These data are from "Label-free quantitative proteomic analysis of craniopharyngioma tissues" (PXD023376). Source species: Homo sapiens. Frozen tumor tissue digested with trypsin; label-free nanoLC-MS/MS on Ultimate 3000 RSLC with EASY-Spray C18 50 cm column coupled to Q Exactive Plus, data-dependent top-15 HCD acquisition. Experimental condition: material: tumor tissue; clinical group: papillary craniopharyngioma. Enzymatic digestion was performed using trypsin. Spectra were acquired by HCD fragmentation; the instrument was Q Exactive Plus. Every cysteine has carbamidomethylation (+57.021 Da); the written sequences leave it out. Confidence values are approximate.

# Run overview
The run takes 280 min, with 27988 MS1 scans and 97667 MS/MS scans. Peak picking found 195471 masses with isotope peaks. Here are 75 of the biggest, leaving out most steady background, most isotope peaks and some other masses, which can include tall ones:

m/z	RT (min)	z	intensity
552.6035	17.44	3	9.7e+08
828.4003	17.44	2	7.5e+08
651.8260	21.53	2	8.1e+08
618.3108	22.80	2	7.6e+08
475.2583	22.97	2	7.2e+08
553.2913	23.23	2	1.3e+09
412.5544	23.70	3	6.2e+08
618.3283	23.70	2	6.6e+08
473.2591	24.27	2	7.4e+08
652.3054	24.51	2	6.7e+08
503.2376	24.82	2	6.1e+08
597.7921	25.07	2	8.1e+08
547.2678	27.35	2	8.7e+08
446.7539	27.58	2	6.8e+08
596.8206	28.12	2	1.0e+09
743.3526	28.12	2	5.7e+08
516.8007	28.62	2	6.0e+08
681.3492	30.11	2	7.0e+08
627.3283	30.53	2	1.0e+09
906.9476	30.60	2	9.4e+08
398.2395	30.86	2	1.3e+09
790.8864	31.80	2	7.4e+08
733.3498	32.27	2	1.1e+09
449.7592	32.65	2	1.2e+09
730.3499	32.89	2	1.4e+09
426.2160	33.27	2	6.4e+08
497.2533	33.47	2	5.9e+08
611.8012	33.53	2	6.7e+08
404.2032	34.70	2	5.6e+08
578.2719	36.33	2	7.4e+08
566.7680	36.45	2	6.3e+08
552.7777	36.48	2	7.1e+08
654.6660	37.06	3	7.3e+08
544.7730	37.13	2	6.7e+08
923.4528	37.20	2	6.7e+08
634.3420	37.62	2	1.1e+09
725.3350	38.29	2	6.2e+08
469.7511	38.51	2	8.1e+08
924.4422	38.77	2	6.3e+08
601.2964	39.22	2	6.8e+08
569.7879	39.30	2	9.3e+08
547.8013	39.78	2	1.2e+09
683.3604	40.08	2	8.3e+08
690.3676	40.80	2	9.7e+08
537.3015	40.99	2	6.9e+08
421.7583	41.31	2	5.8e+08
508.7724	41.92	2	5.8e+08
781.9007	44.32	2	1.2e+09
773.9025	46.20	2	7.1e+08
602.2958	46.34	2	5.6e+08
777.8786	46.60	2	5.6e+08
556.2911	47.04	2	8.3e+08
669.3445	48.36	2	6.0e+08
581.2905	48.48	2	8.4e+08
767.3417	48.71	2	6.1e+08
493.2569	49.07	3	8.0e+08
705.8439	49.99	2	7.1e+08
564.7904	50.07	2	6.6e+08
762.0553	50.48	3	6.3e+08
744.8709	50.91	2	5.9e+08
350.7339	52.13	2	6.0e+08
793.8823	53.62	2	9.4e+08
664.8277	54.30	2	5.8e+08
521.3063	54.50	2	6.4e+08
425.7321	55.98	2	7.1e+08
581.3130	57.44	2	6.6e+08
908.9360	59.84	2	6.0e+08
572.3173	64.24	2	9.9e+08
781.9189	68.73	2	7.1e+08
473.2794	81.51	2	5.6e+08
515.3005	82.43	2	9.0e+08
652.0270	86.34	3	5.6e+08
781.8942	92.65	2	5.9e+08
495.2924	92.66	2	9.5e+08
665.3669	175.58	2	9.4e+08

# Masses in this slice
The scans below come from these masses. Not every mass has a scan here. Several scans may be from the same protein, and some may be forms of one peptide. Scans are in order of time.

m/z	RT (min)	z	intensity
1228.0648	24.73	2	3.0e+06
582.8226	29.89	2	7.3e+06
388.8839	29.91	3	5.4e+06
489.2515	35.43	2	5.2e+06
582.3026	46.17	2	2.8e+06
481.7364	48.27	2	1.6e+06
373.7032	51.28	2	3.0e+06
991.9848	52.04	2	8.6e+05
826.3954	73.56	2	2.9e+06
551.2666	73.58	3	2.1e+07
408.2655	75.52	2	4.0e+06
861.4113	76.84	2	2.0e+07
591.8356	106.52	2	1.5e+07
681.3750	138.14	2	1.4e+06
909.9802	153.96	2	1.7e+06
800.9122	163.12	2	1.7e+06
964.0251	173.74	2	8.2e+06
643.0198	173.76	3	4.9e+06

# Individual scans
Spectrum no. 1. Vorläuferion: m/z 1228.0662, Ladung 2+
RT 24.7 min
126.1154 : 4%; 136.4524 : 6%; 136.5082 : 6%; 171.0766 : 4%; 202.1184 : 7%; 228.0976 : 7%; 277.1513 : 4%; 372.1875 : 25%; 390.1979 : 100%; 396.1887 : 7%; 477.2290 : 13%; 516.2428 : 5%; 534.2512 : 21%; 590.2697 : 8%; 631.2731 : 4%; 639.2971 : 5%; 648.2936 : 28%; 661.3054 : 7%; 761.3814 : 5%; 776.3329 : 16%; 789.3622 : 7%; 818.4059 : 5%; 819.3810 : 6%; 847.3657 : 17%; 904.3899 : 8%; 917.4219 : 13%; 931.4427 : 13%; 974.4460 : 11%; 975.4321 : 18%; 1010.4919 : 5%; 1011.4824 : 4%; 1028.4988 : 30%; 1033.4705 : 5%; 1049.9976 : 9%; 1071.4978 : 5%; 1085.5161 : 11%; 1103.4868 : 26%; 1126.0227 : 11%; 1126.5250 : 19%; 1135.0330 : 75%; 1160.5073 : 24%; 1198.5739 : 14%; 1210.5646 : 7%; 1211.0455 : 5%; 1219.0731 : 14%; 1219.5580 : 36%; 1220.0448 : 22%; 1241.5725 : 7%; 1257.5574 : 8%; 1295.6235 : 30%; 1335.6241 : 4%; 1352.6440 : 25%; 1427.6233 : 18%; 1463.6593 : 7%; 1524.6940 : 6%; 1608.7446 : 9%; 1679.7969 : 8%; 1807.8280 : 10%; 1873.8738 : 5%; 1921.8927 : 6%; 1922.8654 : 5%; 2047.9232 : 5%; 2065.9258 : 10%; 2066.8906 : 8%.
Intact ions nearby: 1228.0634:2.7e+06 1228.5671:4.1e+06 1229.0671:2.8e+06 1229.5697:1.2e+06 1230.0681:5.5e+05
Top hit: GEP(ox)GPQGHAGAQGPP(ox)GP(ox)P(ox)GINGSP(ox)GGK, toss-up
Fragment assignments:
126.1154 : 4% n/a; 136.4524 : 6% n/a; 136.5082 : 6% n/a; 171.0766 : 4% internal P(ox)G; 202.1184 : 7% n/a; 228.0976 : 7% internal P(ox)GG; 277.1513 : 4% n/a; 372.1875 : 25% internal INGS; 390.1979 : 100% n/a; 396.1887 : 7% internal P(ox)GPQ; 477.2290 : 13% n/a; 516.2428 : 5% n/a; 534.2512 : 21% n/a; 590.2697 : 8% internal P(ox)GPQGH; 631.2731 : 4% n/a; 639.2971 : 5% n/a; 648.2936 : 28% n/a; 661.3054 : 7% n/a; 761.3814 : 5% n/a; 776.3329 : 16% b8; 789.3622 : 7% n/a; 818.4059 : 5% n/a; 819.3810 : 6% n/a; 847.3657 : 17% b9; 904.3899 : 8% b10; 917.4219 : 13% n/a; 931.4427 : 13% n/a; 974.4460 : 11% n/a; 975.4321 : 18% b11; 1010.4919 : 5% y11-H2O; 1011.4824 : 4% y11-NH3; 1028.4988 : 30% y11; 1033.4705 : 5% n/a; 1049.9976 : 9% y23++; 1071.4978 : 5% n/a; 1085.5161 : 11% y12; 1103.4868 : 26% b12; 1126.0227 : 11% y25-H2O++; 1126.5250 : 19% y25-NH3++; 1135.0330 : 75% y25++; 1160.5073 : 24% b13; 1198.5739 : 14% y13; 1210.5646 : 7% n/a; 1211.0455 : 5% n/a; 1219.0731 : 14% n/a; 1219.5580 : 36% precursor-NH3++; 1220.0448 : 22% n/a; 1241.5725 : 7% n/a; 1257.5574 : 8% b14; 1295.6235 : 30% y14; 1335.6241 : 4% y15-NH3; 1352.6440 : 25% y15; 1427.6233 : 18% b16; 1463.6593 : 7% y16-NH3; 1524.6940 : 6% n/a; 1608.7446 : 9% y18; 1679.7969 : 8% y19; 1807.8280 : 10% n/a; 1873.8738 : 5% y21; 1921.8927 : 6% n/a; 1922.8654 : 5% n/a; 2047.9232 : 5% n/a; 2065.9258 : 10% n/a; 2066.8906 : 8% n/a.

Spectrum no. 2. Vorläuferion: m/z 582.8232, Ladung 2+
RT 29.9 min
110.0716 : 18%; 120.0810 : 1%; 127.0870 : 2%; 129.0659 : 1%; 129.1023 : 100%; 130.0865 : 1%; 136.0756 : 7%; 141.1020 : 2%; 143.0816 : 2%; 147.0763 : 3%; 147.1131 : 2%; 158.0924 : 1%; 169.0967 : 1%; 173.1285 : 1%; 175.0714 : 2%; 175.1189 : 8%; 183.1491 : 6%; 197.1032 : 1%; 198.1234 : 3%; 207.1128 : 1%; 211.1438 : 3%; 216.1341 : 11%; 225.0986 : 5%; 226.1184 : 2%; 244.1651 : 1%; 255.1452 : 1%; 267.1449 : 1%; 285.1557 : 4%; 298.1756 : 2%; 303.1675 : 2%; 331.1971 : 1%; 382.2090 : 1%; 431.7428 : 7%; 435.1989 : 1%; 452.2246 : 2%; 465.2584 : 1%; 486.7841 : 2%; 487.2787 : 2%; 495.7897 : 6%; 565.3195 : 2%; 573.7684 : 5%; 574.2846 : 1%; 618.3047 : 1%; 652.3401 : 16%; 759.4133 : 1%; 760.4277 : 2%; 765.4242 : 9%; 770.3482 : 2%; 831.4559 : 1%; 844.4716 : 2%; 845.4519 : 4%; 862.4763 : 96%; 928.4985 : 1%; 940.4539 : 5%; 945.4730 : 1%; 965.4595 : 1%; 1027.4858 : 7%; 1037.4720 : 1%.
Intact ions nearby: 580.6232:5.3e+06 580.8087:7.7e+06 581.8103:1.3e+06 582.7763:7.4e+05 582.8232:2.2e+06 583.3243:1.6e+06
Top hit: SSKPISINYR, near certain
Fragment assignments:
110.0716 : 18% n/a; 120.0810 : 1% n/a; 127.0870 : 2% n/a; 129.0659 : 1% n/a; 129.1023 : 100% n/a; 130.0865 : 1% n/a; 136.0756 : 7% immonium Y; 141.1020 : 2% n/a; 143.0816 : 2% n/a; 147.0763 : 3% a2; 147.1131 : 2% n/a; 158.0924 : 1% y1-NH3; 169.0967 : 1% n/a; 173.1285 : 1% n/a; 175.0714 : 2% b2; 175.1189 : 8% y1; 183.1491 : 6% internal PI-CO; 197.1032 : 1% n/a; 198.1234 : 3% internal SK-H2O; 207.1128 : 1% n/a; 211.1438 : 3% internal PI; 216.1341 : 11% internal SK; 225.0986 : 5% n/a; 226.1184 : 2% n/a; 244.1651 : 1% n/a; 255.1452 : 1% n/a; 267.1449 : 1% n/a; 285.1557 : 4% b3-H2O; 298.1756 : 2% internal PIS; 303.1675 : 2% b3; 331.1971 : 1% n/a; 382.2090 : 1% b4-H2O; 431.7428 : 7% y7++; 435.1989 : 1% y3-NH3; 452.2246 : 2% y3; 465.2584 : 1% n/a; 486.7841 : 2% y8-H2O++; 487.2787 : 2% y8-NH3++; 495.7897 : 6% y8++; 565.3195 : 2% n/a; 573.7684 : 5% n/a; 574.2846 : 1% n/a; 618.3047 : 1% n/a; 652.3401 : 16% y5; 759.4133 : 1% n/a; 760.4277 : 2% n/a; 765.4242 : 9% y6; 770.3482 : 2% n/a; 831.4559 : 1% n/a; 844.4716 : 2% y7-H2O; 845.4519 : 4% y7-NH3; 862.4763 : 96% y7; 928.4985 : 1% n/a; 940.4539 : 5% n/a; 945.4730 : 1% n/a; 965.4595 : 1% n/a; 1027.4858 : 7% n/a; 1037.4720 : 1% n/a.

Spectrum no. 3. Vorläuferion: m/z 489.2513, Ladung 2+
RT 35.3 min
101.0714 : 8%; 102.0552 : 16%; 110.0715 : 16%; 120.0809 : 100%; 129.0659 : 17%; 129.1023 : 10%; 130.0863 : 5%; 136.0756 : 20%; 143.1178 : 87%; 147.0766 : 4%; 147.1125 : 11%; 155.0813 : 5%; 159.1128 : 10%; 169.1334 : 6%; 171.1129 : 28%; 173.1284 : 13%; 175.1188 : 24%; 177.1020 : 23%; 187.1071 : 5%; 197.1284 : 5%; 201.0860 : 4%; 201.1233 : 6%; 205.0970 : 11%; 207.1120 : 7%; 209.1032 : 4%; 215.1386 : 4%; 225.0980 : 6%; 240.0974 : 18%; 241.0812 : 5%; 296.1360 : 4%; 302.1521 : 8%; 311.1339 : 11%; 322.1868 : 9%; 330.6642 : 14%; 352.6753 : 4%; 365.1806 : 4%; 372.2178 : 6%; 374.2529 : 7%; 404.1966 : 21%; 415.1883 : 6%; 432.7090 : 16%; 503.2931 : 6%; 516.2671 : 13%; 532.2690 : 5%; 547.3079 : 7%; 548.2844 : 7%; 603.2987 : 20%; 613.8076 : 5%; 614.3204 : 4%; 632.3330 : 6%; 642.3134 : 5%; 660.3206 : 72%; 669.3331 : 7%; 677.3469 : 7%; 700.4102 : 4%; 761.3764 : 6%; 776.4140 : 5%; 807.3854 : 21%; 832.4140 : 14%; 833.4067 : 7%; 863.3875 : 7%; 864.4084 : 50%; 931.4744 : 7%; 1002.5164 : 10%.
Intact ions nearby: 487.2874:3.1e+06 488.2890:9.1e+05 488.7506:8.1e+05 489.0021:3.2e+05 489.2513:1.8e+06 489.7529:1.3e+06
Top hit: LGFGSGHFR, near certain
Fragment assignments:
101.0714 : 8% n/a; 102.0552 : 16% n/a; 110.0715 : 16% immonium H; 120.0809 : 100% immonium F; 129.0659 : 17% n/a; 129.1023 : 10% n/a; 130.0863 : 5% n/a; 136.0756 : 20% n/a; 143.1178 : 87% a2; 147.0766 : 4% n/a; 147.1125 : 11% n/a; 155.0813 : 5% n/a; 159.1128 : 10% n/a; 169.1334 : 6% n/a; 171.1129 : 28% b2; 173.1284 : 13% n/a; 175.1188 : 24% y1; 177.1020 : 23% internal GF-CO; 187.1071 : 5% n/a; 197.1284 : 5% n/a; 201.0860 : 4% n/a; 201.1233 : 6% n/a; 205.0970 : 11% internal GF; 207.1120 : 7% n/a; 209.1032 : 4% n/a; 215.1386 : 4% n/a; 225.0980 : 6% n/a; 240.0974 : 18% n/a; 241.0812 : 5% n/a; 296.1360 : 4% n/a; 302.1521 : 8% y5++; 311.1339 : 11% n/a; 322.1868 : 9% y2; 330.6642 : 14% y6++; 352.6753 : 4% n/a; 365.1806 : 4% n/a; 372.2178 : 6% n/a; 374.2529 : 7% n/a; 404.1966 : 21% y7++; 415.1883 : 6% n/a; 432.7090 : 16% y8++; 503.2931 : 6% n/a; 516.2671 : 13% y4; 532.2690 : 5% n/a; 547.3079 : 7% n/a; 548.2844 : 7% n/a; 603.2987 : 20% y5; 613.8076 : 5% n/a; 614.3204 : 4% n/a; 632.3330 : 6% n/a; 642.3134 : 5% y6-H2O; 660.3206 : 72% y6; 669.3331 : 7% n/a; 677.3469 : 7% n/a; 700.4102 : 4% n/a; 761.3764 : 6% n/a; 776.4140 : 5% n/a; 807.3854 : 21% y7; 832.4140 : 14% n/a; 833.4067 : 7% n/a; 863.3875 : 7% n/a; 864.4084 : 50% y8; 931.4744 : 7% n/a; 1002.5164 : 10% n/a.

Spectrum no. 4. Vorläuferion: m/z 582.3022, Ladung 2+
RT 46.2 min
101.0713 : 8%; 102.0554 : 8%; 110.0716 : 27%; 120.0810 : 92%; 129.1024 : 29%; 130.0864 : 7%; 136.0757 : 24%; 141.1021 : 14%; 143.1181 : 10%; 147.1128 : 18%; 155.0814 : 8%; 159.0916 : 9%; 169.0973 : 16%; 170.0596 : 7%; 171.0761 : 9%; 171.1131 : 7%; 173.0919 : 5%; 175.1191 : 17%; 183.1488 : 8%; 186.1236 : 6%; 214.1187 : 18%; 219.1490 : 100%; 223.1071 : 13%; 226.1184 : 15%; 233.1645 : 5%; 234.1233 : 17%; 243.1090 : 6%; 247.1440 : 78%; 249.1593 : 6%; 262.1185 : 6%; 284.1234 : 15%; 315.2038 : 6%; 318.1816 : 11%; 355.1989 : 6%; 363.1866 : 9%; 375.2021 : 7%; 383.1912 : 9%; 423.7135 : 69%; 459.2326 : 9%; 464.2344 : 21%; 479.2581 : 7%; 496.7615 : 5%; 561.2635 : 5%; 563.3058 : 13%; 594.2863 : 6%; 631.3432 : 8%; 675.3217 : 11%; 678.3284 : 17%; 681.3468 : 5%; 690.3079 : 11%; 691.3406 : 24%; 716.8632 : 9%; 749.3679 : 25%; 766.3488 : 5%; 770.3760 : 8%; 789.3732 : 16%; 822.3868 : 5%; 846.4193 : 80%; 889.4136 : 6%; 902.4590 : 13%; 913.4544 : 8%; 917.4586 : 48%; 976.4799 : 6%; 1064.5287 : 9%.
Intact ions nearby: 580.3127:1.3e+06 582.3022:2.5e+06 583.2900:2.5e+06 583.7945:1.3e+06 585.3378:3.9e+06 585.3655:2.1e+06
Top hit: VFAPADVTSEK, near certain
Fragment assignments:
101.0713 : 8% n/a; 102.0554 : 8% immonium E; 110.0716 : 27% n/a; 120.0810 : 92% immonium F; 129.1024 : 29% y1-H2O; 130.0864 : 7% y1-NH3; 136.0757 : 24% n/a; 141.1021 : 14% internal AP-CO; 143.1181 : 10% n/a; 147.1128 : 18% y1; 155.0814 : 8% n/a; 159.0916 : 9% n/a; 169.0973 : 16% internal AP; 170.0596 : 7% n/a; 171.0761 : 9% n/a; 171.1131 : 7% n/a; 173.0919 : 5% n/a; 175.1191 : 17% n/a; 183.1488 : 8% n/a; 186.1236 : 6% n/a; 214.1187 : 18% n/a; 219.1490 : 100% a2; 223.1071 : 13% n/a; 226.1184 : 15% n/a; 233.1645 : 5% n/a; 234.1233 : 17% n/a; 243.1090 : 6% n/a; 247.1440 : 78% b2; 249.1593 : 6% n/a; 262.1185 : 6% n/a; 284.1234 : 15% internal PAD; 315.2038 : 6% n/a; 318.1816 : 11% b3; 355.1989 : 6% n/a; 363.1866 : 9% y3; 375.2021 : 7% n/a; 383.1912 : 9% internal PADV; 423.7135 : 69% y8++; 459.2326 : 9% y9++; 464.2344 : 21% y4; 479.2581 : 7% n/a; 496.7615 : 5% n/a; 561.2635 : 5% n/a; 563.3058 : 13% y5; 594.2863 : 6% n/a; 631.3432 : 8% n/a; 675.3217 : 11% n/a; 678.3284 : 17% y6; 681.3468 : 5% n/a; 690.3079 : 11% n/a; 691.3406 : 24% n/a; 716.8632 : 9% n/a; 749.3679 : 25% y7; 766.3488 : 5% n/a; 770.3760 : 8% n/a; 789.3732 : 16% n/a; 822.3868 : 5% n/a; 846.4193 : 80% y8; 889.4136 : 6% n/a; 902.4590 : 13% n/a; 913.4544 : 8% n/a; 917.4586 : 48% y9; 976.4799 : 6% n/a; 1064.5287 : 9% y10.

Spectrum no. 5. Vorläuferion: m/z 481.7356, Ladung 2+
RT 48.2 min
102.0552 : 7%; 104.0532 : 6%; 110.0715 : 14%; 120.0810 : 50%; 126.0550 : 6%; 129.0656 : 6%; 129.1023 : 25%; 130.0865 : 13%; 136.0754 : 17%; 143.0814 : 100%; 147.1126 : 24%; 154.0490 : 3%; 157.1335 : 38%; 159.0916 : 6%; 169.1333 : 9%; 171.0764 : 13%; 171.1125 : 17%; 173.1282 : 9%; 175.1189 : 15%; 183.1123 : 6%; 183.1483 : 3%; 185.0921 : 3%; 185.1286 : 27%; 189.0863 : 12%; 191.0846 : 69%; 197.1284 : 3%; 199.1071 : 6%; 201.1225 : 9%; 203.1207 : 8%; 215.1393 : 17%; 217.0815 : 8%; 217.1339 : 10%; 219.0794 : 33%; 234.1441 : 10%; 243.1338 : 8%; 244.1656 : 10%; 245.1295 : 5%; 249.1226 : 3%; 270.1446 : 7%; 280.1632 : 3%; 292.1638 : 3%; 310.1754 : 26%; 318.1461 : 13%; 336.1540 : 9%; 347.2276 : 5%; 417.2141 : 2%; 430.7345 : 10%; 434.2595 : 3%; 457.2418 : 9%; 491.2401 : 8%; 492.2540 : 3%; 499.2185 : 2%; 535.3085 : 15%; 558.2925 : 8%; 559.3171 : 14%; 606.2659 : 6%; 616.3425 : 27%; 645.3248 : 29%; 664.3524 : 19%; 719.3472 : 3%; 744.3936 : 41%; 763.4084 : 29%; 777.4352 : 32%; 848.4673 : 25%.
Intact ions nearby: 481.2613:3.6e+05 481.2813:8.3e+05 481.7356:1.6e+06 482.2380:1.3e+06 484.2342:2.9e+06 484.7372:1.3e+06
Top hit: SMVSTFYK, near certain
Fragment assignments:
102.0552 : 7% n/a; 104.0532 : 6% immonium M; 110.0715 : 14% n/a; 120.0810 : 50% immonium F; 126.0550 : 6% n/a; 129.0656 : 6% n/a; 129.1023 : 25% y1-H2O; 130.0865 : 13% y1-NH3; 136.0754 : 17% immonium Y; 143.0814 : 100% n/a; 147.1126 : 24% y1; 154.0490 : 3% n/a; 157.1335 : 38% n/a; 159.0916 : 6% n/a; 169.1333 : 9% n/a; 171.0764 : 13% n/a; 171.1125 : 17% n/a; 173.1282 : 9% n/a; 175.1189 : 15% n/a; 183.1123 : 6% n/a; 183.1483 : 3% n/a; 185.0921 : 3% n/a; 185.1286 : 27% n/a; 189.0863 : 12% n/a; 191.0846 : 69% a2; 197.1284 : 3% n/a; 199.1071 : 6% n/a; 201.1225 : 9% n/a; 203.1207 : 8% n/a; 215.1393 : 17% n/a; 217.0815 : 8% n/a; 217.1339 : 10% n/a; 219.0794 : 33% b2; 234.1441 : 10% n/a; 243.1338 : 8% n/a; 244.1656 : 10% n/a; 245.1295 : 5% n/a; 249.1226 : 3% n/a; 270.1446 : 7% n/a; 280.1632 : 3% n/a; 292.1638 : 3% y2-H2O; 310.1754 : 26% y2; 318.1461 : 13% b3; 336.1540 : 9% internal STF; 347.2276 : 5% n/a; 417.2141 : 2% n/a; 430.7345 : 10% n/a; 434.2595 : 3% n/a; 457.2418 : 9% y3; 491.2401 : 8% n/a; 492.2540 : 3% n/a; 499.2185 : 2% internal STFY; 535.3085 : 15% n/a; 558.2925 : 8% y4; 559.3171 : 14% n/a; 606.2659 : 6% n/a; 616.3425 : 27% n/a; 645.3248 : 29% y5; 664.3524 : 19% n/a; 719.3472 : 3% n/a; 744.3936 : 41% y6; 763.4084 : 29% n/a; 777.4352 : 32% n/a; 848.4673 : 25% n/a.

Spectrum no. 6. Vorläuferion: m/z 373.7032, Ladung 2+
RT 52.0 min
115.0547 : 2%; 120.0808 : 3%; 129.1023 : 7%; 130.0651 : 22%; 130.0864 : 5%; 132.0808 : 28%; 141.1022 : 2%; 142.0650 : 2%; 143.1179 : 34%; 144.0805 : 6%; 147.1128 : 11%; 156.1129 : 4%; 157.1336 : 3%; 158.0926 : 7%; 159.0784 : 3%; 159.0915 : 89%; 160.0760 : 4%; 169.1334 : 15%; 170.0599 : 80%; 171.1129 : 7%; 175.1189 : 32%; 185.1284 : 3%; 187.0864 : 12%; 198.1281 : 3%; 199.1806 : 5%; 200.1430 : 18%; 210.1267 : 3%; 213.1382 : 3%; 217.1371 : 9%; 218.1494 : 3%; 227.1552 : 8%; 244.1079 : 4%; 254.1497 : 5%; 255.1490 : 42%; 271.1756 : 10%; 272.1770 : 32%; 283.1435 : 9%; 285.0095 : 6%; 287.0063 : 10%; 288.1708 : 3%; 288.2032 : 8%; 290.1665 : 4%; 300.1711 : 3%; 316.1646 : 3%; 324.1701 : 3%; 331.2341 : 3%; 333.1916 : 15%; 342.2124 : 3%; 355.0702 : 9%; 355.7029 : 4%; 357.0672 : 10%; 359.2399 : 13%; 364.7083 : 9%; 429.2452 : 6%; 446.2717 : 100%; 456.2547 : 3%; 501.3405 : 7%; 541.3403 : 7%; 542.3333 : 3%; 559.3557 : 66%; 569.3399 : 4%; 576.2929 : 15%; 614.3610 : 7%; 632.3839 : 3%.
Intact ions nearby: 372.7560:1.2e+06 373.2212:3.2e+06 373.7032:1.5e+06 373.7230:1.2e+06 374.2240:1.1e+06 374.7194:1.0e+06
Top hit: AVCGALR, very likely
Fragment assignments:
115.0547 : 2% n/a; 120.0808 : 3% n/a; 129.1023 : 7% n/a; 130.0651 : 22% n/a; 130.0864 : 5% n/a; 132.0808 : 28% n/a; 141.1022 : 2% n/a; 142.0650 : 2% n/a; 143.1179 : 34% a2; 144.0805 : 6% n/a; 147.1128 : 11% n/a; 156.1129 : 4% n/a; 157.1336 : 3% n/a; 158.0926 : 7% y1-NH3; 159.0784 : 3% n/a; 159.0915 : 89% n/a; 160.0760 : 4% n/a; 169.1334 : 15% n/a; 170.0599 : 80% n/a; 171.1129 : 7% b2; 175.1189 : 32% y1; 185.1284 : 3% n/a; 187.0864 : 12% n/a; 198.1281 : 3% n/a; 199.1806 : 5% n/a; 200.1430 : 18% n/a; 210.1267 : 3% n/a; 213.1382 : 3% n/a; 217.1371 : 9% n/a; 218.1494 : 3% n/a; 227.1552 : 8% n/a; 244.1079 : 4% n/a; 254.1497 : 5% n/a; 255.1490 : 42% n/a; 271.1756 : 10% y2-NH3; 272.1770 : 32% n/a; 283.1435 : 9% n/a; 285.0095 : 6% n/a; 287.0063 : 10% n/a; 288.1708 : 3% n/a; 288.2032 : 8% y2; 290.1665 : 4% n/a; 300.1711 : 3% n/a; 316.1646 : 3% n/a; 324.1701 : 3% n/a; 331.2341 : 3% n/a; 333.1916 : 15% n/a; 342.2124 : 3% y3-NH3; 355.0702 : 9% n/a; 355.7029 : 4% n/a; 357.0672 : 10% n/a; 359.2399 : 13% y3; 364.7083 : 9% n/a; 429.2452 : 6% n/a; 446.2717 : 100% n/a; 456.2547 : 3% n/a; 501.3405 : 7% n/a; 541.3403 : 7% n/a; 542.3333 : 3% n/a; 559.3557 : 66% n/a; 569.3399 : 4% n/a; 576.2929 : 15% y5; 614.3610 : 7% n/a; 632.3839 : 3% n/a.

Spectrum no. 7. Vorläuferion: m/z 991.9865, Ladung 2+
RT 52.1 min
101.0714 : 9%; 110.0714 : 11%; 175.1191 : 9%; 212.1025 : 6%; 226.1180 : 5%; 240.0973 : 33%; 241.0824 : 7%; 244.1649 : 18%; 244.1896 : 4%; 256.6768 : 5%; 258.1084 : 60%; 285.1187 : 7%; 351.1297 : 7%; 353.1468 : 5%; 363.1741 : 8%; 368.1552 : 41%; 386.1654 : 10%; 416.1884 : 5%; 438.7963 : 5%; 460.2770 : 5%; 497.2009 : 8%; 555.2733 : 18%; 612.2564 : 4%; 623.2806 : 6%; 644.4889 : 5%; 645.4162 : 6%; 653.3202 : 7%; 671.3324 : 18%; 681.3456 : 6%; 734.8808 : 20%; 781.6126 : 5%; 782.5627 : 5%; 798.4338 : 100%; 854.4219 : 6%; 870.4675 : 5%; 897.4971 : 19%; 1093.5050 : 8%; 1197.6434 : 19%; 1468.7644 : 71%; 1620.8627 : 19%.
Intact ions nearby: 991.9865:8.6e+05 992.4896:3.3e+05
Top hit: EQQEPSSGGSVVPTVQEPK, very likely
Fragment assignments:
101.0714 : 9% immonium Q; 110.0714 : 11% n/a; 175.1191 : 9% n/a; 212.1025 : 6% n/a; 226.1180 : 5% n/a; 240.0973 : 33% b2-H2O; 241.0824 : 7% b2-NH3; 244.1649 : 18% y2; 244.1896 : 4% n/a; 256.6768 : 5% n/a; 258.1084 : 60% b2; 285.1187 : 7% n/a; 351.1297 : 7% n/a; 353.1468 : 5% n/a; 363.1741 : 8% n/a; 368.1552 : 41% b3-H2O; 386.1654 : 10% b3; 416.1884 : 5% n/a; 438.7963 : 5% n/a; 460.2770 : 5% n/a; 497.2009 : 8% b4-H2O; 555.2733 : 18% internal PTVQE; 612.2564 : 4% b5; 623.2806 : 6% n/a; 644.4889 : 5% n/a; 645.4162 : 6% n/a; 653.3202 : 7% n/a; 671.3324 : 18% n/a; 681.3456 : 6% n/a; 734.8808 : 20% y15++; 781.6126 : 5% n/a; 782.5627 : 5% n/a; 798.4338 : 100% y7; 854.4219 : 6% y17-H2O++; 870.4675 : 5% n/a; 897.4971 : 19% y8; 1093.5050 : 8% n/a; 1197.6434 : 19% y12; 1468.7644 : 71% y15; 1620.8627 : 19% n/a.

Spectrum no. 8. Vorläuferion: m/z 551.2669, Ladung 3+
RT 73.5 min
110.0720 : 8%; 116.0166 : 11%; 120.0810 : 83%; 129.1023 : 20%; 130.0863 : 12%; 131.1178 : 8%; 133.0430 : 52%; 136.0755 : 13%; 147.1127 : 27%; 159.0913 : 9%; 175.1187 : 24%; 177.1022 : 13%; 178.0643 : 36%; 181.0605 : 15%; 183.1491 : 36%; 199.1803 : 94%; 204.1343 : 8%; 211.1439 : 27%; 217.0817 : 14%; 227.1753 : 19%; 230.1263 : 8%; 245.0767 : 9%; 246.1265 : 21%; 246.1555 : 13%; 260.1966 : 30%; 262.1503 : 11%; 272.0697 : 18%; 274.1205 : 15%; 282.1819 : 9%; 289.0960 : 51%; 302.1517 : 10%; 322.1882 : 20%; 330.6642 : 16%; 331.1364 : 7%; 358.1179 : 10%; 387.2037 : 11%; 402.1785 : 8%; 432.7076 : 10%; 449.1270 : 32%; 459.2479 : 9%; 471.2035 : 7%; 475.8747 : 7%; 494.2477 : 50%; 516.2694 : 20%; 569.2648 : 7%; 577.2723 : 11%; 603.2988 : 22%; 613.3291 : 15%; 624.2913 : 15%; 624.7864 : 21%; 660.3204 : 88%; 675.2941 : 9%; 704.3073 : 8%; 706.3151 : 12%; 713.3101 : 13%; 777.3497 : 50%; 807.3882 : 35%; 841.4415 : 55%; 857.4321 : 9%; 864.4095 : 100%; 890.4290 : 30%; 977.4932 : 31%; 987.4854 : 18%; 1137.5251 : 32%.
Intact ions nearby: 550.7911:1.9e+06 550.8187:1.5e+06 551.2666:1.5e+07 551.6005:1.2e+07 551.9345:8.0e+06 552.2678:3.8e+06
Compared with scan 3, this peptide measures about 674.29 Da heavier. The peaks in common include that scan's y4, y5, y5++, y6, y6++, y7, y8 and y8++.
Top hit: LLCQCLGFGSGHFR, near certain
Fragment assignments:
110.0720 : 8% immonium H; 116.0166 : 11% n/a; 120.0810 : 83% immonium F; 129.1023 : 20% n/a; 130.0863 : 12% n/a; 131.1178 : 8% n/a; 133.0430 : 52% immonium C(cam); 136.0755 : 13% n/a; 147.1127 : 27% n/a; 159.0913 : 9% n/a; 175.1187 : 24% y1; 177.1022 : 13% n/a; 178.0643 : 36% n/a; 181.0605 : 15% n/a; 183.1491 : 36% n/a; 199.1803 : 94% a2; 204.1343 : 8% n/a; 211.1439 : 27% n/a; 217.0817 : 14% n/a; 227.1753 : 19% b2; 230.1263 : 8% y3++; 245.0767 : 9% n/a; 246.1265 : 21% internal LC-CO; 246.1555 : 13% n/a; 260.1966 : 30% n/a; 262.1503 : 11% n/a; 272.0697 : 18% n/a; 274.1205 : 15% internal LC; 282.1819 : 9% n/a; 289.0960 : 51% internal CQ; 302.1517 : 10% y5++; 322.1882 : 20% y2; 330.6642 : 16% y6++; 331.1364 : 7% n/a; 358.1179 : 10% n/a; 387.2037 : 11% b3; 402.1785 : 8% internal LCQ; 432.7076 : 10% y8++; 449.1270 : 32% internal CQC; 459.2479 : 9% y3; 471.2035 : 7% n/a; 475.8747 : 7% y12+++; 494.2477 : 50% n/a; 516.2694 : 20% y4; 569.2648 : 7% y10++; 577.2723 : 11% n/a; 603.2988 : 22% y5; 613.3291 : 15% n/a; 624.2913 : 15% y11-H2O++; 624.7864 : 21% y11-NH3++; 660.3204 : 88% y6; 675.2941 : 9% b5; 704.3073 : 8% y12-H2O++; 706.3151 : 12% n/a; 713.3101 : 13% y12++; 777.3497 : 50% n/a; 807.3882 : 35% y7; 841.4415 : 55% n/a; 857.4321 : 9% n/a; 864.4095 : 100% y8; 890.4290 : 30% n/a; 977.4932 : 31% y9; 987.4854 : 18% n/a; 1137.5251 : 32% y10.

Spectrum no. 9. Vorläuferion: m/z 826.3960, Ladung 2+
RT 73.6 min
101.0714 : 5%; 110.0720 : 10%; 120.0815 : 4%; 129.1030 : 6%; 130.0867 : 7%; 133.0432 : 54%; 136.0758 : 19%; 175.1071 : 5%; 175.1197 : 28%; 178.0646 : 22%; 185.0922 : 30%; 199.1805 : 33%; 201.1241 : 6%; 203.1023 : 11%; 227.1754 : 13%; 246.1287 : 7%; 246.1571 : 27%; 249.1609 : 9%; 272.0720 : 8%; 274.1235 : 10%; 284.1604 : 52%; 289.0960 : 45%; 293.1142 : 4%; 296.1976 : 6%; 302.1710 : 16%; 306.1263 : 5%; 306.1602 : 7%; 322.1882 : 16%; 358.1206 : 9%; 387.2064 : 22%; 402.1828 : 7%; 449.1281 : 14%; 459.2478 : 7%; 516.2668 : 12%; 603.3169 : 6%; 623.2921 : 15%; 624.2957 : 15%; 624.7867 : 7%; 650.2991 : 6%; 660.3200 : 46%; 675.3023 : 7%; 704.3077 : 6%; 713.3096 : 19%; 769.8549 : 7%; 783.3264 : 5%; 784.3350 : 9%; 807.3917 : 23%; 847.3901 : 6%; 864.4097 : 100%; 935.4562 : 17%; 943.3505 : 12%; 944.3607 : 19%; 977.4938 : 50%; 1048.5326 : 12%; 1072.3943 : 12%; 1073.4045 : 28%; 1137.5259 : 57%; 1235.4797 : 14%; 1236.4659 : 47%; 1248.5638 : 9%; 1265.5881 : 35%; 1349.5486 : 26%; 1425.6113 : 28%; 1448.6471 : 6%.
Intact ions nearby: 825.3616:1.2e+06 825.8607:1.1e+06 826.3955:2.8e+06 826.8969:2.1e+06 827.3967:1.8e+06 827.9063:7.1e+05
The same neutral mass as scan 8, at another charge and at about the same time. The peaks in common include that scan's y3, y4, y6, y7, y8, y9, y10 and y12++.
Top hit: LLCQCLGFGSGHFR, near certain
Fragment assignments:
101.0714 : 5% immonium Q; 110.0720 : 10% immonium H; 120.0815 : 4% immonium F; 129.1030 : 6% n/a; 130.0867 : 7% n/a; 133.0432 : 54% immonium C(cam); 136.0758 : 19% n/a; 175.1071 : 5% n/a; 175.1197 : 28% y1; 178.0646 : 22% n/a; 185.0922 : 30% n/a; 199.1805 : 33% a2; 201.1241 : 6% n/a; 203.1023 : 11% n/a; 227.1754 : 13% b2; 246.1287 : 7% internal LC-CO; 246.1571 : 27% n/a; 249.1609 : 9% n/a; 272.0720 : 8% n/a; 274.1235 : 10% internal LC; 284.1604 : 52% n/a; 289.0960 : 45% internal CQ; 293.1142 : 4% n/a; 296.1976 : 6% n/a; 302.1710 : 16% n/a; 306.1263 : 5% n/a; 306.1602 : 7% n/a; 322.1882 : 16% y2; 358.1206 : 9% n/a; 387.2064 : 22% b3; 402.1828 : 7% internal LCQ; 449.1281 : 14% internal CQC; 459.2478 : 7% y3; 516.2668 : 12% y4; 603.3169 : 6% n/a; 623.2921 : 15% n/a; 624.2957 : 15% y11-H2O++; 624.7867 : 7% y11-NH3++; 650.2991 : 6% n/a; 660.3200 : 46% y6; 675.3023 : 7% b5; 704.3077 : 6% y12-H2O++; 713.3096 : 19% y12++; 769.8549 : 7% y13++; 783.3264 : 5% n/a; 784.3350 : 9% n/a; 807.3917 : 23% y7; 847.3901 : 6% y8-NH3; 864.4097 : 100% y8; 935.4562 : 17% n/a; 943.3505 : 12% n/a; 944.3607 : 19% n/a; 977.4938 : 50% y9; 1048.5326 : 12% n/a; 1072.3943 : 12% n/a; 1073.4045 : 28% n/a; 1137.5259 : 57% y10; 1235.4797 : 14% n/a; 1236.4659 : 47% n/a; 1248.5638 : 9% y11-NH3; 1265.5881 : 35% y11; 1349.5486 : 26% n/a; 1425.6113 : 28% y12; 1448.6471 : 6% n/a.

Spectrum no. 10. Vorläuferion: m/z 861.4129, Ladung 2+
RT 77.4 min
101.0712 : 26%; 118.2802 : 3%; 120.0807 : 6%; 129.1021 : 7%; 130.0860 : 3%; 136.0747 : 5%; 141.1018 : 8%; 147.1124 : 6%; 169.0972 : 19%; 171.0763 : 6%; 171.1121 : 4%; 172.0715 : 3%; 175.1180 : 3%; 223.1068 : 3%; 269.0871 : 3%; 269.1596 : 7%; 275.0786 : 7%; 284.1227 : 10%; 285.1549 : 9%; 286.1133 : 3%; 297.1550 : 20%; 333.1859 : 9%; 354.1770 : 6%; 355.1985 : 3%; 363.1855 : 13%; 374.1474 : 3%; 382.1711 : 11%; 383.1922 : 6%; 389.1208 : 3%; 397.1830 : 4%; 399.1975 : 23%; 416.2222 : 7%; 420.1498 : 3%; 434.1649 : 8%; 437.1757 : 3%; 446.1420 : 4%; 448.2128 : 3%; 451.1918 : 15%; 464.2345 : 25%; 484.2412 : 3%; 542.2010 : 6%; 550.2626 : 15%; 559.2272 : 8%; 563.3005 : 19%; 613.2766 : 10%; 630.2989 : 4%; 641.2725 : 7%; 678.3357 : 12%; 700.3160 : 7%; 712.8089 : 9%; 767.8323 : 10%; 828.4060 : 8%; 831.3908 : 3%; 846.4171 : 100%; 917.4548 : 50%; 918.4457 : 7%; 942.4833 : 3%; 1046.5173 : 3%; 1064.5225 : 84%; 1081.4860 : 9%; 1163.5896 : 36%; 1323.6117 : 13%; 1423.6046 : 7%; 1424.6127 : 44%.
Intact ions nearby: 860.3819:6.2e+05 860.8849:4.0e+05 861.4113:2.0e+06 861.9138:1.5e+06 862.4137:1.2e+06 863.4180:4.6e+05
Against scan 4, this peptide measures about 558.22 Da heavier. The peaks in common include that scan's y1, y3, y4, y5, y8, y9 and y10.
Top hit: LGNNCVFAPADVTSEK, near certain
Fragment assignments:
101.0712 : 26% n/a; 118.2802 : 3% n/a; 120.0807 : 6% immonium F; 129.1021 : 7% y1-H2O; 130.0860 : 3% y1-NH3; 136.0747 : 5% n/a; 141.1018 : 8% internal AP-CO; 147.1124 : 6% y1; 169.0972 : 19% internal AP; 171.0763 : 6% n/a; 171.1121 : 4% b2; 172.0715 : 3% internal GN; 175.1180 : 3% n/a; 223.1068 : 3% n/a; 269.0871 : 3% n/a; 269.1596 : 7% n/a; 275.0786 : 7% internal NC; 284.1227 : 10% internal PAD; 285.1549 : 9% b3; 286.1133 : 3% internal GNN; 297.1550 : 20% n/a; 333.1859 : 9% n/a; 354.1770 : 6% n/a; 355.1985 : 3% n/a; 363.1855 : 13% y3; 374.1474 : 3% internal NCV; 382.1711 : 11% b4-NH3; 383.1922 : 6% internal PADV; 389.1208 : 3% internal NNC; 397.1830 : 4% n/a; 399.1975 : 23% b4; 416.2222 : 7% n/a; 420.1498 : 3% n/a; 434.1649 : 8% n/a; 437.1757 : 3% n/a; 446.1420 : 4% internal GNNC; 448.2128 : 3% n/a; 451.1918 : 15% n/a; 464.2345 : 25% y4; 484.2412 : 3% internal PADVT; 542.2010 : 6% b5-NH3; 550.2626 : 15% n/a; 559.2272 : 8% b5; 563.3005 : 19% y5; 613.2766 : 10% n/a; 630.2989 : 4% n/a; 641.2725 : 7% b6-NH3; 678.3357 : 12% n/a; 700.3160 : 7% n/a; 712.8089 : 9% n/a; 767.8323 : 10% n/a; 828.4060 : 8% y8-H2O; 831.3908 : 3% n/a; 846.4171 : 100% y8; 917.4548 : 50% y9; 918.4457 : 7% n/a; 942.4833 : 3% n/a; 1046.5173 : 3% y10-H2O; 1064.5225 : 84% y10; 1081.4860 : 9% n/a; 1163.5896 : 36% y11; 1323.6117 : 13% y12; 1423.6046 : 7% n/a; 1424.6127 : 44% n/a.

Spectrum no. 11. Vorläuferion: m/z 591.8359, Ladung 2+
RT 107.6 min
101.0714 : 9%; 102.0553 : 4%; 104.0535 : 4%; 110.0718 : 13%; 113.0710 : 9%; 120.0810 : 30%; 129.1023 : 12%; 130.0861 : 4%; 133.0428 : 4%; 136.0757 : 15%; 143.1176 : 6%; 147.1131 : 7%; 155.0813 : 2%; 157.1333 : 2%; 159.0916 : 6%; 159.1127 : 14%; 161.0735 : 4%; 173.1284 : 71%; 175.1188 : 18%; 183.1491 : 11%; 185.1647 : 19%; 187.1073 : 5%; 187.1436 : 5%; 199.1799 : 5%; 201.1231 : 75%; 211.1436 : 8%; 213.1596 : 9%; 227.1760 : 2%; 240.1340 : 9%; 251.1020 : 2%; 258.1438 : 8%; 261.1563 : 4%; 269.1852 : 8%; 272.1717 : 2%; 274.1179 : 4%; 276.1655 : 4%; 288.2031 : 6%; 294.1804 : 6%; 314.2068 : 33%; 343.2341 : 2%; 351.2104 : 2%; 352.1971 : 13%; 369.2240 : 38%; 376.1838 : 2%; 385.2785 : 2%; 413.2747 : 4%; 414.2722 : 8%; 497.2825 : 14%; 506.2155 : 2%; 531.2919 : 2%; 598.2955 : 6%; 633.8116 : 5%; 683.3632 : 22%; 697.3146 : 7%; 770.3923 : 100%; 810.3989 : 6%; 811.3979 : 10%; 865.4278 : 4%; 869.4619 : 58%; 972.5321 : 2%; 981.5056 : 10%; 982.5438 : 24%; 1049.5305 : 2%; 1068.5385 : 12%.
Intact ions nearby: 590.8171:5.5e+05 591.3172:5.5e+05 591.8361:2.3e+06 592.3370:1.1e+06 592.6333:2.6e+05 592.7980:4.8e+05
Top hit: SLLVSWQPPR, near certain
Fragment assignments:
101.0714 : 9% immonium Q; 102.0553 : 4% n/a; 104.0535 : 4% n/a; 110.0718 : 13% n/a; 113.0710 : 9% n/a; 120.0810 : 30% n/a; 129.1023 : 12% n/a; 130.0861 : 4% n/a; 133.0428 : 4% n/a; 136.0757 : 15% n/a; 143.1176 : 6% n/a; 147.1131 : 7% n/a; 155.0813 : 2% n/a; 157.1333 : 2% n/a; 159.0916 : 6% immonium W; 159.1127 : 14% internal VS-CO; 161.0735 : 4% n/a; 173.1284 : 71% a2; 175.1188 : 18% y1; 183.1491 : 11% n/a; 185.1647 : 19% internal LV-CO; 187.1073 : 5% internal VS; 187.1436 : 5% n/a; 199.1799 : 5% internal LL-CO; 201.1231 : 75% b2; 211.1436 : 8% n/a; 213.1596 : 9% internal LV; 227.1760 : 2% internal LL; 240.1340 : 9% n/a; 251.1020 : 2% n/a; 258.1438 : 8% n/a; 261.1563 : 4% n/a; 269.1852 : 8% n/a; 272.1717 : 2% y2; 274.1179 : 4% internal SW; 276.1655 : 4% n/a; 288.2031 : 6% n/a; 294.1804 : 6% n/a; 314.2068 : 33% b3; 343.2341 : 2% n/a; 351.2104 : 2% y3-H2O; 352.1971 : 13% y3-NH3; 369.2240 : 38% y3; 376.1838 : 2% n/a; 385.2785 : 2% a4; 413.2747 : 4% b4; 414.2722 : 8% n/a; 497.2825 : 14% y4; 506.2155 : 2% n/a; 531.2919 : 2% n/a; 598.2955 : 6% n/a; 633.8116 : 5% n/a; 683.3632 : 22% y5; 697.3146 : 7% n/a; 770.3923 : 100% y6; 810.3989 : 6% n/a; 811.3979 : 10% n/a; 865.4278 : 4% n/a; 869.4619 : 58% y7; 972.5321 : 2% n/a; 981.5056 : 10% n/a; 982.5438 : 24% y8; 1049.5305 : 2% n/a; 1068.5385 : 12% n/a.

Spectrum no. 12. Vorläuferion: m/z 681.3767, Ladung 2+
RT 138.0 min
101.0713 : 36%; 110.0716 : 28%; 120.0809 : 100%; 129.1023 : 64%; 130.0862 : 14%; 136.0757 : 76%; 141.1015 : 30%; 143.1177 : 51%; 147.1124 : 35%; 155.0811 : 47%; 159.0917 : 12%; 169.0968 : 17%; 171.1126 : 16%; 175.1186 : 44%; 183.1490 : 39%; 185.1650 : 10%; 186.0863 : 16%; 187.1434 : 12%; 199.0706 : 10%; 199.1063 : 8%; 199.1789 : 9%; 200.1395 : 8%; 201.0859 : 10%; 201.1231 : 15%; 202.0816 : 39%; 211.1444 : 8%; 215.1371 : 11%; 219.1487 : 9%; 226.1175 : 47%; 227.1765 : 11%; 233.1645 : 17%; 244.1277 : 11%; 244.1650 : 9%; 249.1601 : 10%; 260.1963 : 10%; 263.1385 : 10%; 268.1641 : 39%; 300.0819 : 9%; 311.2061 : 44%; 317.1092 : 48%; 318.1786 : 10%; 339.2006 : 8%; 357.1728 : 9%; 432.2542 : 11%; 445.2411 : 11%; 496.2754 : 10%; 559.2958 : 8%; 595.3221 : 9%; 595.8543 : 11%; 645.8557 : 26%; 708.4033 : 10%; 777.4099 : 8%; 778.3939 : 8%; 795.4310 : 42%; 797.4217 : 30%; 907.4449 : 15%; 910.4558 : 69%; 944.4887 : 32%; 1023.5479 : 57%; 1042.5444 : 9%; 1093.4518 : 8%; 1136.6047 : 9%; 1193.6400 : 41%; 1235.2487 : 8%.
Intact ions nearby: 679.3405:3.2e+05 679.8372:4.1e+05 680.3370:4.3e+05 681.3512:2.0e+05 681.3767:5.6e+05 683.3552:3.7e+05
Top hit: APGLLDSLYGTVR, near certain
Fragment assignments:
101.0713 : 36% n/a; 110.0716 : 28% n/a; 120.0809 : 100% n/a; 129.1023 : 64% n/a; 130.0862 : 14% n/a; 136.0757 : 76% immonium Y; 141.1015 : 30% a2; 143.1177 : 51% n/a; 147.1124 : 35% n/a; 155.0811 : 47% n/a; 159.0917 : 12% n/a; 169.0968 : 17% b2; 171.1126 : 16% n/a; 175.1186 : 44% y1; 183.1490 : 39% n/a; 185.1650 : 10% n/a; 186.0863 : 16% n/a; 187.1434 : 12% n/a; 199.0706 : 10% n/a; 199.1063 : 8% n/a; 199.1789 : 9% n/a; 200.1395 : 8% n/a; 201.0859 : 10% n/a; 201.1231 : 15% n/a; 202.0816 : 39% n/a; 211.1444 : 8% n/a; 215.1371 : 11% n/a; 219.1487 : 9% n/a; 226.1175 : 47% b3; 227.1765 : 11% n/a; 233.1645 : 17% n/a; 244.1277 : 11% n/a; 244.1650 : 9% n/a; 249.1601 : 10% n/a; 260.1963 : 10% n/a; 263.1385 : 10% n/a; 268.1641 : 39% internal PGL; 300.0819 : 9% n/a; 311.2061 : 44% a4; 317.1092 : 48% n/a; 318.1786 : 10% n/a; 339.2006 : 8% b4; 357.1728 : 9% n/a; 432.2542 : 11% y4; 445.2411 : 11% n/a; 496.2754 : 10% internal PGLLD; 559.2958 : 8% n/a; 595.3221 : 9% y5; 595.8543 : 11% n/a; 645.8557 : 26% y12++; 708.4033 : 10% y6; 777.4099 : 8% y7-H2O; 778.3939 : 8% y7-NH3; 795.4310 : 42% y7; 797.4217 : 30% n/a; 907.4449 : 15% n/a; 910.4558 : 69% y8; 944.4887 : 32% n/a; 1023.5479 : 57% y9; 1042.5444 : 9% n/a; 1093.4518 : 8% n/a; 1136.6047 : 9% n/a; 1193.6400 : 41% y11; 1235.2487 : 8% n/a.

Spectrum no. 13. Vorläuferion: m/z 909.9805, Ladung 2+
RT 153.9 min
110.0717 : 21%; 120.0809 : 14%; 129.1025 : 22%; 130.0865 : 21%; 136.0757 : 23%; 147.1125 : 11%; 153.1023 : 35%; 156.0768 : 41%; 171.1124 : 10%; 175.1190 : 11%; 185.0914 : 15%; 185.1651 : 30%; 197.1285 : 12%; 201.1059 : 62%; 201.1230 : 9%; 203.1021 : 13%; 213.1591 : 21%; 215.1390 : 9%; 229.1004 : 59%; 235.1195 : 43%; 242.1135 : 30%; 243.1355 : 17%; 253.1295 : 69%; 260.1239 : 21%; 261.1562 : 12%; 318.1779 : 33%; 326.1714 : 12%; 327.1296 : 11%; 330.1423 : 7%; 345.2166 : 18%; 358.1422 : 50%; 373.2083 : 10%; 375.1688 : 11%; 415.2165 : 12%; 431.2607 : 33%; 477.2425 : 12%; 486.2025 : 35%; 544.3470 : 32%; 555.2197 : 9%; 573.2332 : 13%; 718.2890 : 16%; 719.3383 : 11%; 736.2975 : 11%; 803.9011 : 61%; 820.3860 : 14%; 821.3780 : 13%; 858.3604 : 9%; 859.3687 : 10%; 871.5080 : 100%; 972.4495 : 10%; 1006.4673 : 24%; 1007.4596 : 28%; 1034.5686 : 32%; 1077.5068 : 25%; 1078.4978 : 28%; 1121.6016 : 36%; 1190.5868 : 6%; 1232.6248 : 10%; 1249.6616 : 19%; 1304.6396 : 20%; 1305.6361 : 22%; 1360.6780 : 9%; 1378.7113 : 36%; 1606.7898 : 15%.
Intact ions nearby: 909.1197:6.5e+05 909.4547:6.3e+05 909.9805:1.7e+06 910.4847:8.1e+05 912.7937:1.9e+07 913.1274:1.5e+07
Top hit: IVPMEQSYPMVLLGNK, near certain
Fragment assignments:
110.0717 : 21% n/a; 120.0809 : 14% n/a; 129.1025 : 22% y1-H2O; 130.0865 : 21% y1-NH3; 136.0757 : 23% immonium Y; 147.1125 : 11% y1; 153.1023 : 35% n/a; 156.0768 : 41% n/a; 171.1124 : 10% n/a; 175.1190 : 11% n/a; 185.0914 : 15% n/a; 185.1651 : 30% a2; 197.1285 : 12% n/a; 201.1059 : 62% n/a; 201.1230 : 9% n/a; 203.1021 : 13% n/a; 213.1591 : 21% b2; 215.1390 : 9% n/a; 229.1004 : 59% n/a; 235.1195 : 43% n/a; 242.1135 : 30% n/a; 243.1355 : 17% n/a; 253.1295 : 69% n/a; 260.1239 : 21% n/a; 261.1562 : 12% y2; 318.1779 : 33% y3; 326.1714 : 12% n/a; 327.1296 : 11% n/a; 330.1423 : 7% n/a; 345.2166 : 18% n/a; 358.1422 : 50% internal PME; 373.2083 : 10% n/a; 375.1688 : 11% n/a; 415.2165 : 12% n/a; 431.2607 : 33% y4; 477.2425 : 12% n/a; 486.2025 : 35% internal PMEQ; 544.3470 : 32% y5; 555.2197 : 9% n/a; 573.2332 : 13% internal PMEQS; 718.2890 : 16% n/a; 719.3383 : 11% n/a; 736.2975 : 11% internal PMEQSY; 803.9011 : 61% y14++; 820.3860 : 14% n/a; 821.3780 : 13% n/a; 858.3604 : 9% n/a; 859.3687 : 10% n/a; 871.5080 : 100% y8; 972.4495 : 10% n/a; 1006.4673 : 24% n/a; 1007.4596 : 28% n/a; 1034.5686 : 32% y9; 1077.5068 : 25% n/a; 1078.4978 : 28% n/a; 1121.6016 : 36% y10; 1190.5868 : 6% n/a; 1232.6248 : 10% y11-NH3; 1249.6616 : 19% y11; 1304.6396 : 20% n/a; 1305.6361 : 22% n/a; 1360.6780 : 9% y12-H2O; 1378.7113 : 36% y12; 1606.7898 : 15% y14.

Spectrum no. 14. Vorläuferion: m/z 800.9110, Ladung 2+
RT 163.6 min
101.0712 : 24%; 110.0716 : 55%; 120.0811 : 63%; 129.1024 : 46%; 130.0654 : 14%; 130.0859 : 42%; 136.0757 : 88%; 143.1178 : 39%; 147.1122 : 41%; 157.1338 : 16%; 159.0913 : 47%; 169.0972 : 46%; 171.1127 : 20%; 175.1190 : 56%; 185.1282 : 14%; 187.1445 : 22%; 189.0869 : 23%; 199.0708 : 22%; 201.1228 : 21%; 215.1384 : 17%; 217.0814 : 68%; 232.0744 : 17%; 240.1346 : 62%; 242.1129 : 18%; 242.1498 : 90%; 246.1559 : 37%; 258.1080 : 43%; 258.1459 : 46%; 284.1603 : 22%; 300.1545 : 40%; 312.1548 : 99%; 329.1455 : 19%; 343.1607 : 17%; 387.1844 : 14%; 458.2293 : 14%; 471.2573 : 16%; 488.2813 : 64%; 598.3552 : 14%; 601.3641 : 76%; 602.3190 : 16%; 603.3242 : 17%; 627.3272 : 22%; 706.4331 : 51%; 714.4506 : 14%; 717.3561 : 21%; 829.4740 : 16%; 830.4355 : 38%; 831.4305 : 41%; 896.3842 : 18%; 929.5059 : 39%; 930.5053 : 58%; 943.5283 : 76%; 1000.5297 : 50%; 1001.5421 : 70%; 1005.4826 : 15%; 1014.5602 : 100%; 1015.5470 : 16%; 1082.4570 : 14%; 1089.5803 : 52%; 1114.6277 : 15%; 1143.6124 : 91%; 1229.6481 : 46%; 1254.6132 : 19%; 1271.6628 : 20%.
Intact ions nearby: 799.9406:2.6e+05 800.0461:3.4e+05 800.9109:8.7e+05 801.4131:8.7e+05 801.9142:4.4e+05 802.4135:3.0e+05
Top hit: DTLQEANDILNNLK, near certain
Fragment assignments:
101.0712 : 24% immonium Q; 110.0716 : 55% n/a; 120.0811 : 63% n/a; 129.1024 : 46% y1-H2O; 130.0654 : 14% n/a; 130.0859 : 42% y1-NH3; 136.0757 : 88% n/a; 143.1178 : 39% n/a; 147.1122 : 41% y1; 157.1338 : 16% n/a; 159.0913 : 47% n/a; 169.0972 : 46% n/a; 171.1127 : 20% n/a; 175.1190 : 56% n/a; 185.1282 : 14% n/a; 187.1445 : 22% n/a; 189.0869 : 23% a2; 199.0708 : 22% b2-H2O; 201.1228 : 21% n/a; 215.1384 : 17% n/a; 217.0814 : 68% b2; 232.0744 : 17% n/a; 240.1346 : 62% n/a; 242.1129 : 18% n/a; 242.1498 : 90% n/a; 246.1559 : 37% n/a; 258.1080 : 43% n/a; 258.1459 : 46% n/a; 284.1603 : 22% n/a; 300.1545 : 40% n/a; 312.1548 : 99% b3-H2O; 329.1455 : 19% internal QEA; 343.1607 : 17% internal NDI; 387.1844 : 14% n/a; 458.2293 : 14% b4; 471.2573 : 16% y4-NH3; 488.2813 : 64% y4; 598.3552 : 14% n/a; 601.3641 : 76% y5; 602.3190 : 16% n/a; 603.3242 : 17% n/a; 627.3272 : 22% y11-H2O++; 706.4331 : 51% n/a; 714.4506 : 14% y6; 717.3561 : 21% n/a; 829.4740 : 16% y7; 830.4355 : 38% n/a; 831.4305 : 41% n/a; 896.3842 : 18% n/a; 929.5059 : 39% n/a; 930.5053 : 58% n/a; 943.5283 : 76% y8; 1000.5297 : 50% n/a; 1001.5421 : 70% n/a; 1005.4826 : 15% n/a; 1014.5602 : 100% y9; 1015.5470 : 16% n/a; 1082.4570 : 14% n/a; 1089.5803 : 52% n/a; 1114.6277 : 15% n/a; 1143.6124 : 91% y10; 1229.6481 : 46% n/a; 1254.6132 : 19% y11-NH3; 1271.6628 : 20% y11.

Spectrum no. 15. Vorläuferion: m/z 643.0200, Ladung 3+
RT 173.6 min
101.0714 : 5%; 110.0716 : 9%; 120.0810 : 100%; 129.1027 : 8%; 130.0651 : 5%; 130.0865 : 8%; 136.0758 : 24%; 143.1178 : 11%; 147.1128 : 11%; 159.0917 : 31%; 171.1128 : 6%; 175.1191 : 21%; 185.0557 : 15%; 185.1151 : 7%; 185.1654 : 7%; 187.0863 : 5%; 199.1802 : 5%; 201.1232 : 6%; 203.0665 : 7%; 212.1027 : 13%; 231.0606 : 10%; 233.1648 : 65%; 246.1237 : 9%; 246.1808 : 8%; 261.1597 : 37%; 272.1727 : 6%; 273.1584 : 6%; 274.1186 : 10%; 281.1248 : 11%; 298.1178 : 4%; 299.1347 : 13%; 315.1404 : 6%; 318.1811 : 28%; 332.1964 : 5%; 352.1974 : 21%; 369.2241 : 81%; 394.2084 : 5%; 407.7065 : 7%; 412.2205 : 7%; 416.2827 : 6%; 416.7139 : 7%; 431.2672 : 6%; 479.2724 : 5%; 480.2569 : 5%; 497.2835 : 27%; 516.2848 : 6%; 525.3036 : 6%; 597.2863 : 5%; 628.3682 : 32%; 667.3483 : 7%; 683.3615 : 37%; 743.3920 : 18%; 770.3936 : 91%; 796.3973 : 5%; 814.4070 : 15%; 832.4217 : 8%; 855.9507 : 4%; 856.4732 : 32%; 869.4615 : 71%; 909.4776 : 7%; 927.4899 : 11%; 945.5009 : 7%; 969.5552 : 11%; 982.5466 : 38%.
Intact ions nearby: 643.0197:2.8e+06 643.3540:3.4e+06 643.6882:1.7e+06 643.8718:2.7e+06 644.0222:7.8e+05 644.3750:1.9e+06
Against scan 11, this peptide measures about 744.38 Da heavier. The peaks in common include scan 11's y1, y2, y3, y4, y5, y6, y7 and y8. Moved by the same mass: that scan's b2 to 945.50 (b9 here).
Top hit: FLATTPNSLLVSWQPPR, near certain
Fragment assignments:
101.0714 : 5% immonium Q; 110.0716 : 9% n/a; 120.0810 : 100% immonium F; 129.1027 : 8% n/a; 130.0651 : 5% n/a; 130.0865 : 8% n/a; 136.0758 : 24% n/a; 143.1178 : 11% n/a; 147.1128 : 11% n/a; 159.0917 : 31% immonium W; 171.1128 : 6% n/a; 175.1191 : 21% y1; 185.0557 : 15% n/a; 185.1151 : 7% y3++; 185.1654 : 7% n/a; 187.0863 : 5% n/a; 199.1802 : 5% n/a; 201.1232 : 6% internal SL; 203.0665 : 7% n/a; 212.1027 : 13% internal PN; 231.0606 : 10% n/a; 233.1648 : 65% a2; 246.1237 : 9% internal SW-CO; 246.1808 : 8% n/a; 261.1597 : 37% b2; 272.1727 : 6% y2; 273.1584 : 6% n/a; 274.1186 : 10% internal SW; 281.1248 : 11% internal PNS-H2O; 298.1178 : 4% n/a; 299.1347 : 13% internal PNS; 315.1404 : 6% n/a; 318.1811 : 28% n/a; 332.1964 : 5% b3; 352.1974 : 21% y3-NH3; 369.2241 : 81% y3; 394.2084 : 5% n/a; 407.7065 : 7% n/a; 412.2205 : 7% internal PNSL; 416.2827 : 6% n/a; 416.7139 : 7% n/a; 431.2672 : 6% n/a; 479.2724 : 5% y4-H2O; 480.2569 : 5% y4-NH3; 497.2835 : 27% y4; 516.2848 : 6% b5-H2O; 525.3036 : 6% internal PNSLL; 597.2863 : 5% n/a; 628.3682 : 32% n/a; 667.3483 : 7% n/a; 683.3615 : 37% y5; 743.3920 : 18% n/a; 770.3936 : 91% y6; 796.3973 : 5% n/a; 814.4070 : 15% b8-H2O; 832.4217 : 8% b8; 855.9507 : 4% n/a; 856.4732 : 32% n/a; 869.4615 : 71% y7; 909.4776 : 7% n/a; 927.4899 : 11% b9-H2O; 945.5009 : 7% b9; 969.5552 : 11% n/a; 982.5466 : 38% y8.

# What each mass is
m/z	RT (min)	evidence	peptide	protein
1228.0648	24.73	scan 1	GEP(ox)GPQGHAGAQGPP(ox)GP(ox)P(ox)GINGSP(ox)GGK (only a guess)	COL3A1, if the peptide is right
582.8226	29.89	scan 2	SSKPISINYR	FN1
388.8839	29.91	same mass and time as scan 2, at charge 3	SSKPISINYR	FN1
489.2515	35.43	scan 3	LGFGSGHFR	FN1
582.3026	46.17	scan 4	VFAPADVTSEK	HSD17B10
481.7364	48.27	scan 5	SMVSTFYK	RAB7B
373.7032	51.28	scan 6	AVCGALR	PKP2
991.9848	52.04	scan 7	EQQEPSSGGSVVPTVQEPK	TMX3
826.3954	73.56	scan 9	LLCQCLGFGSGHFR	FN1
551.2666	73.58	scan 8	LLCQCLGFGSGHFR	FN1
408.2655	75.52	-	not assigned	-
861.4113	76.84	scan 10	LGNNCVFAPADVTSEK	HSD17B10
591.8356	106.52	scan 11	SLLVSWQPPR	FN1
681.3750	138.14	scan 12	APGLLDSLYGTVR	PROM2
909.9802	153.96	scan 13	IVPMEQSYPMVLLGNK	RAB7B
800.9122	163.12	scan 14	DTLQEANDILNNLK	LAMC1
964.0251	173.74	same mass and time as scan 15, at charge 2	FLATTPNSLLVSWQPPR	FN1
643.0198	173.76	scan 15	FLATTPNSLLVSWQPPR	FN1

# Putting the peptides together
- Scans 2, 3, 8, 9, 11 and 15: 5 peptides of Fibronectin (FN1, P02751). These scans cover residues 1621-1630, 2002-2018 and 2322-2335 of its 2477 residues.
- Scans 4 and 10: 2 peptides of 3-hydroxyacyl-CoA dehydrogenase type-2 (HSD17B10, Q99714). These scans cover residues 54-69 of its 261 residues.
- Scans 5 and 13: 2 peptides of Ras-related protein Rab-7b (RAB7B, Q96AH8). These scans cover residues 72-79 and 110-125 of its 199 residues.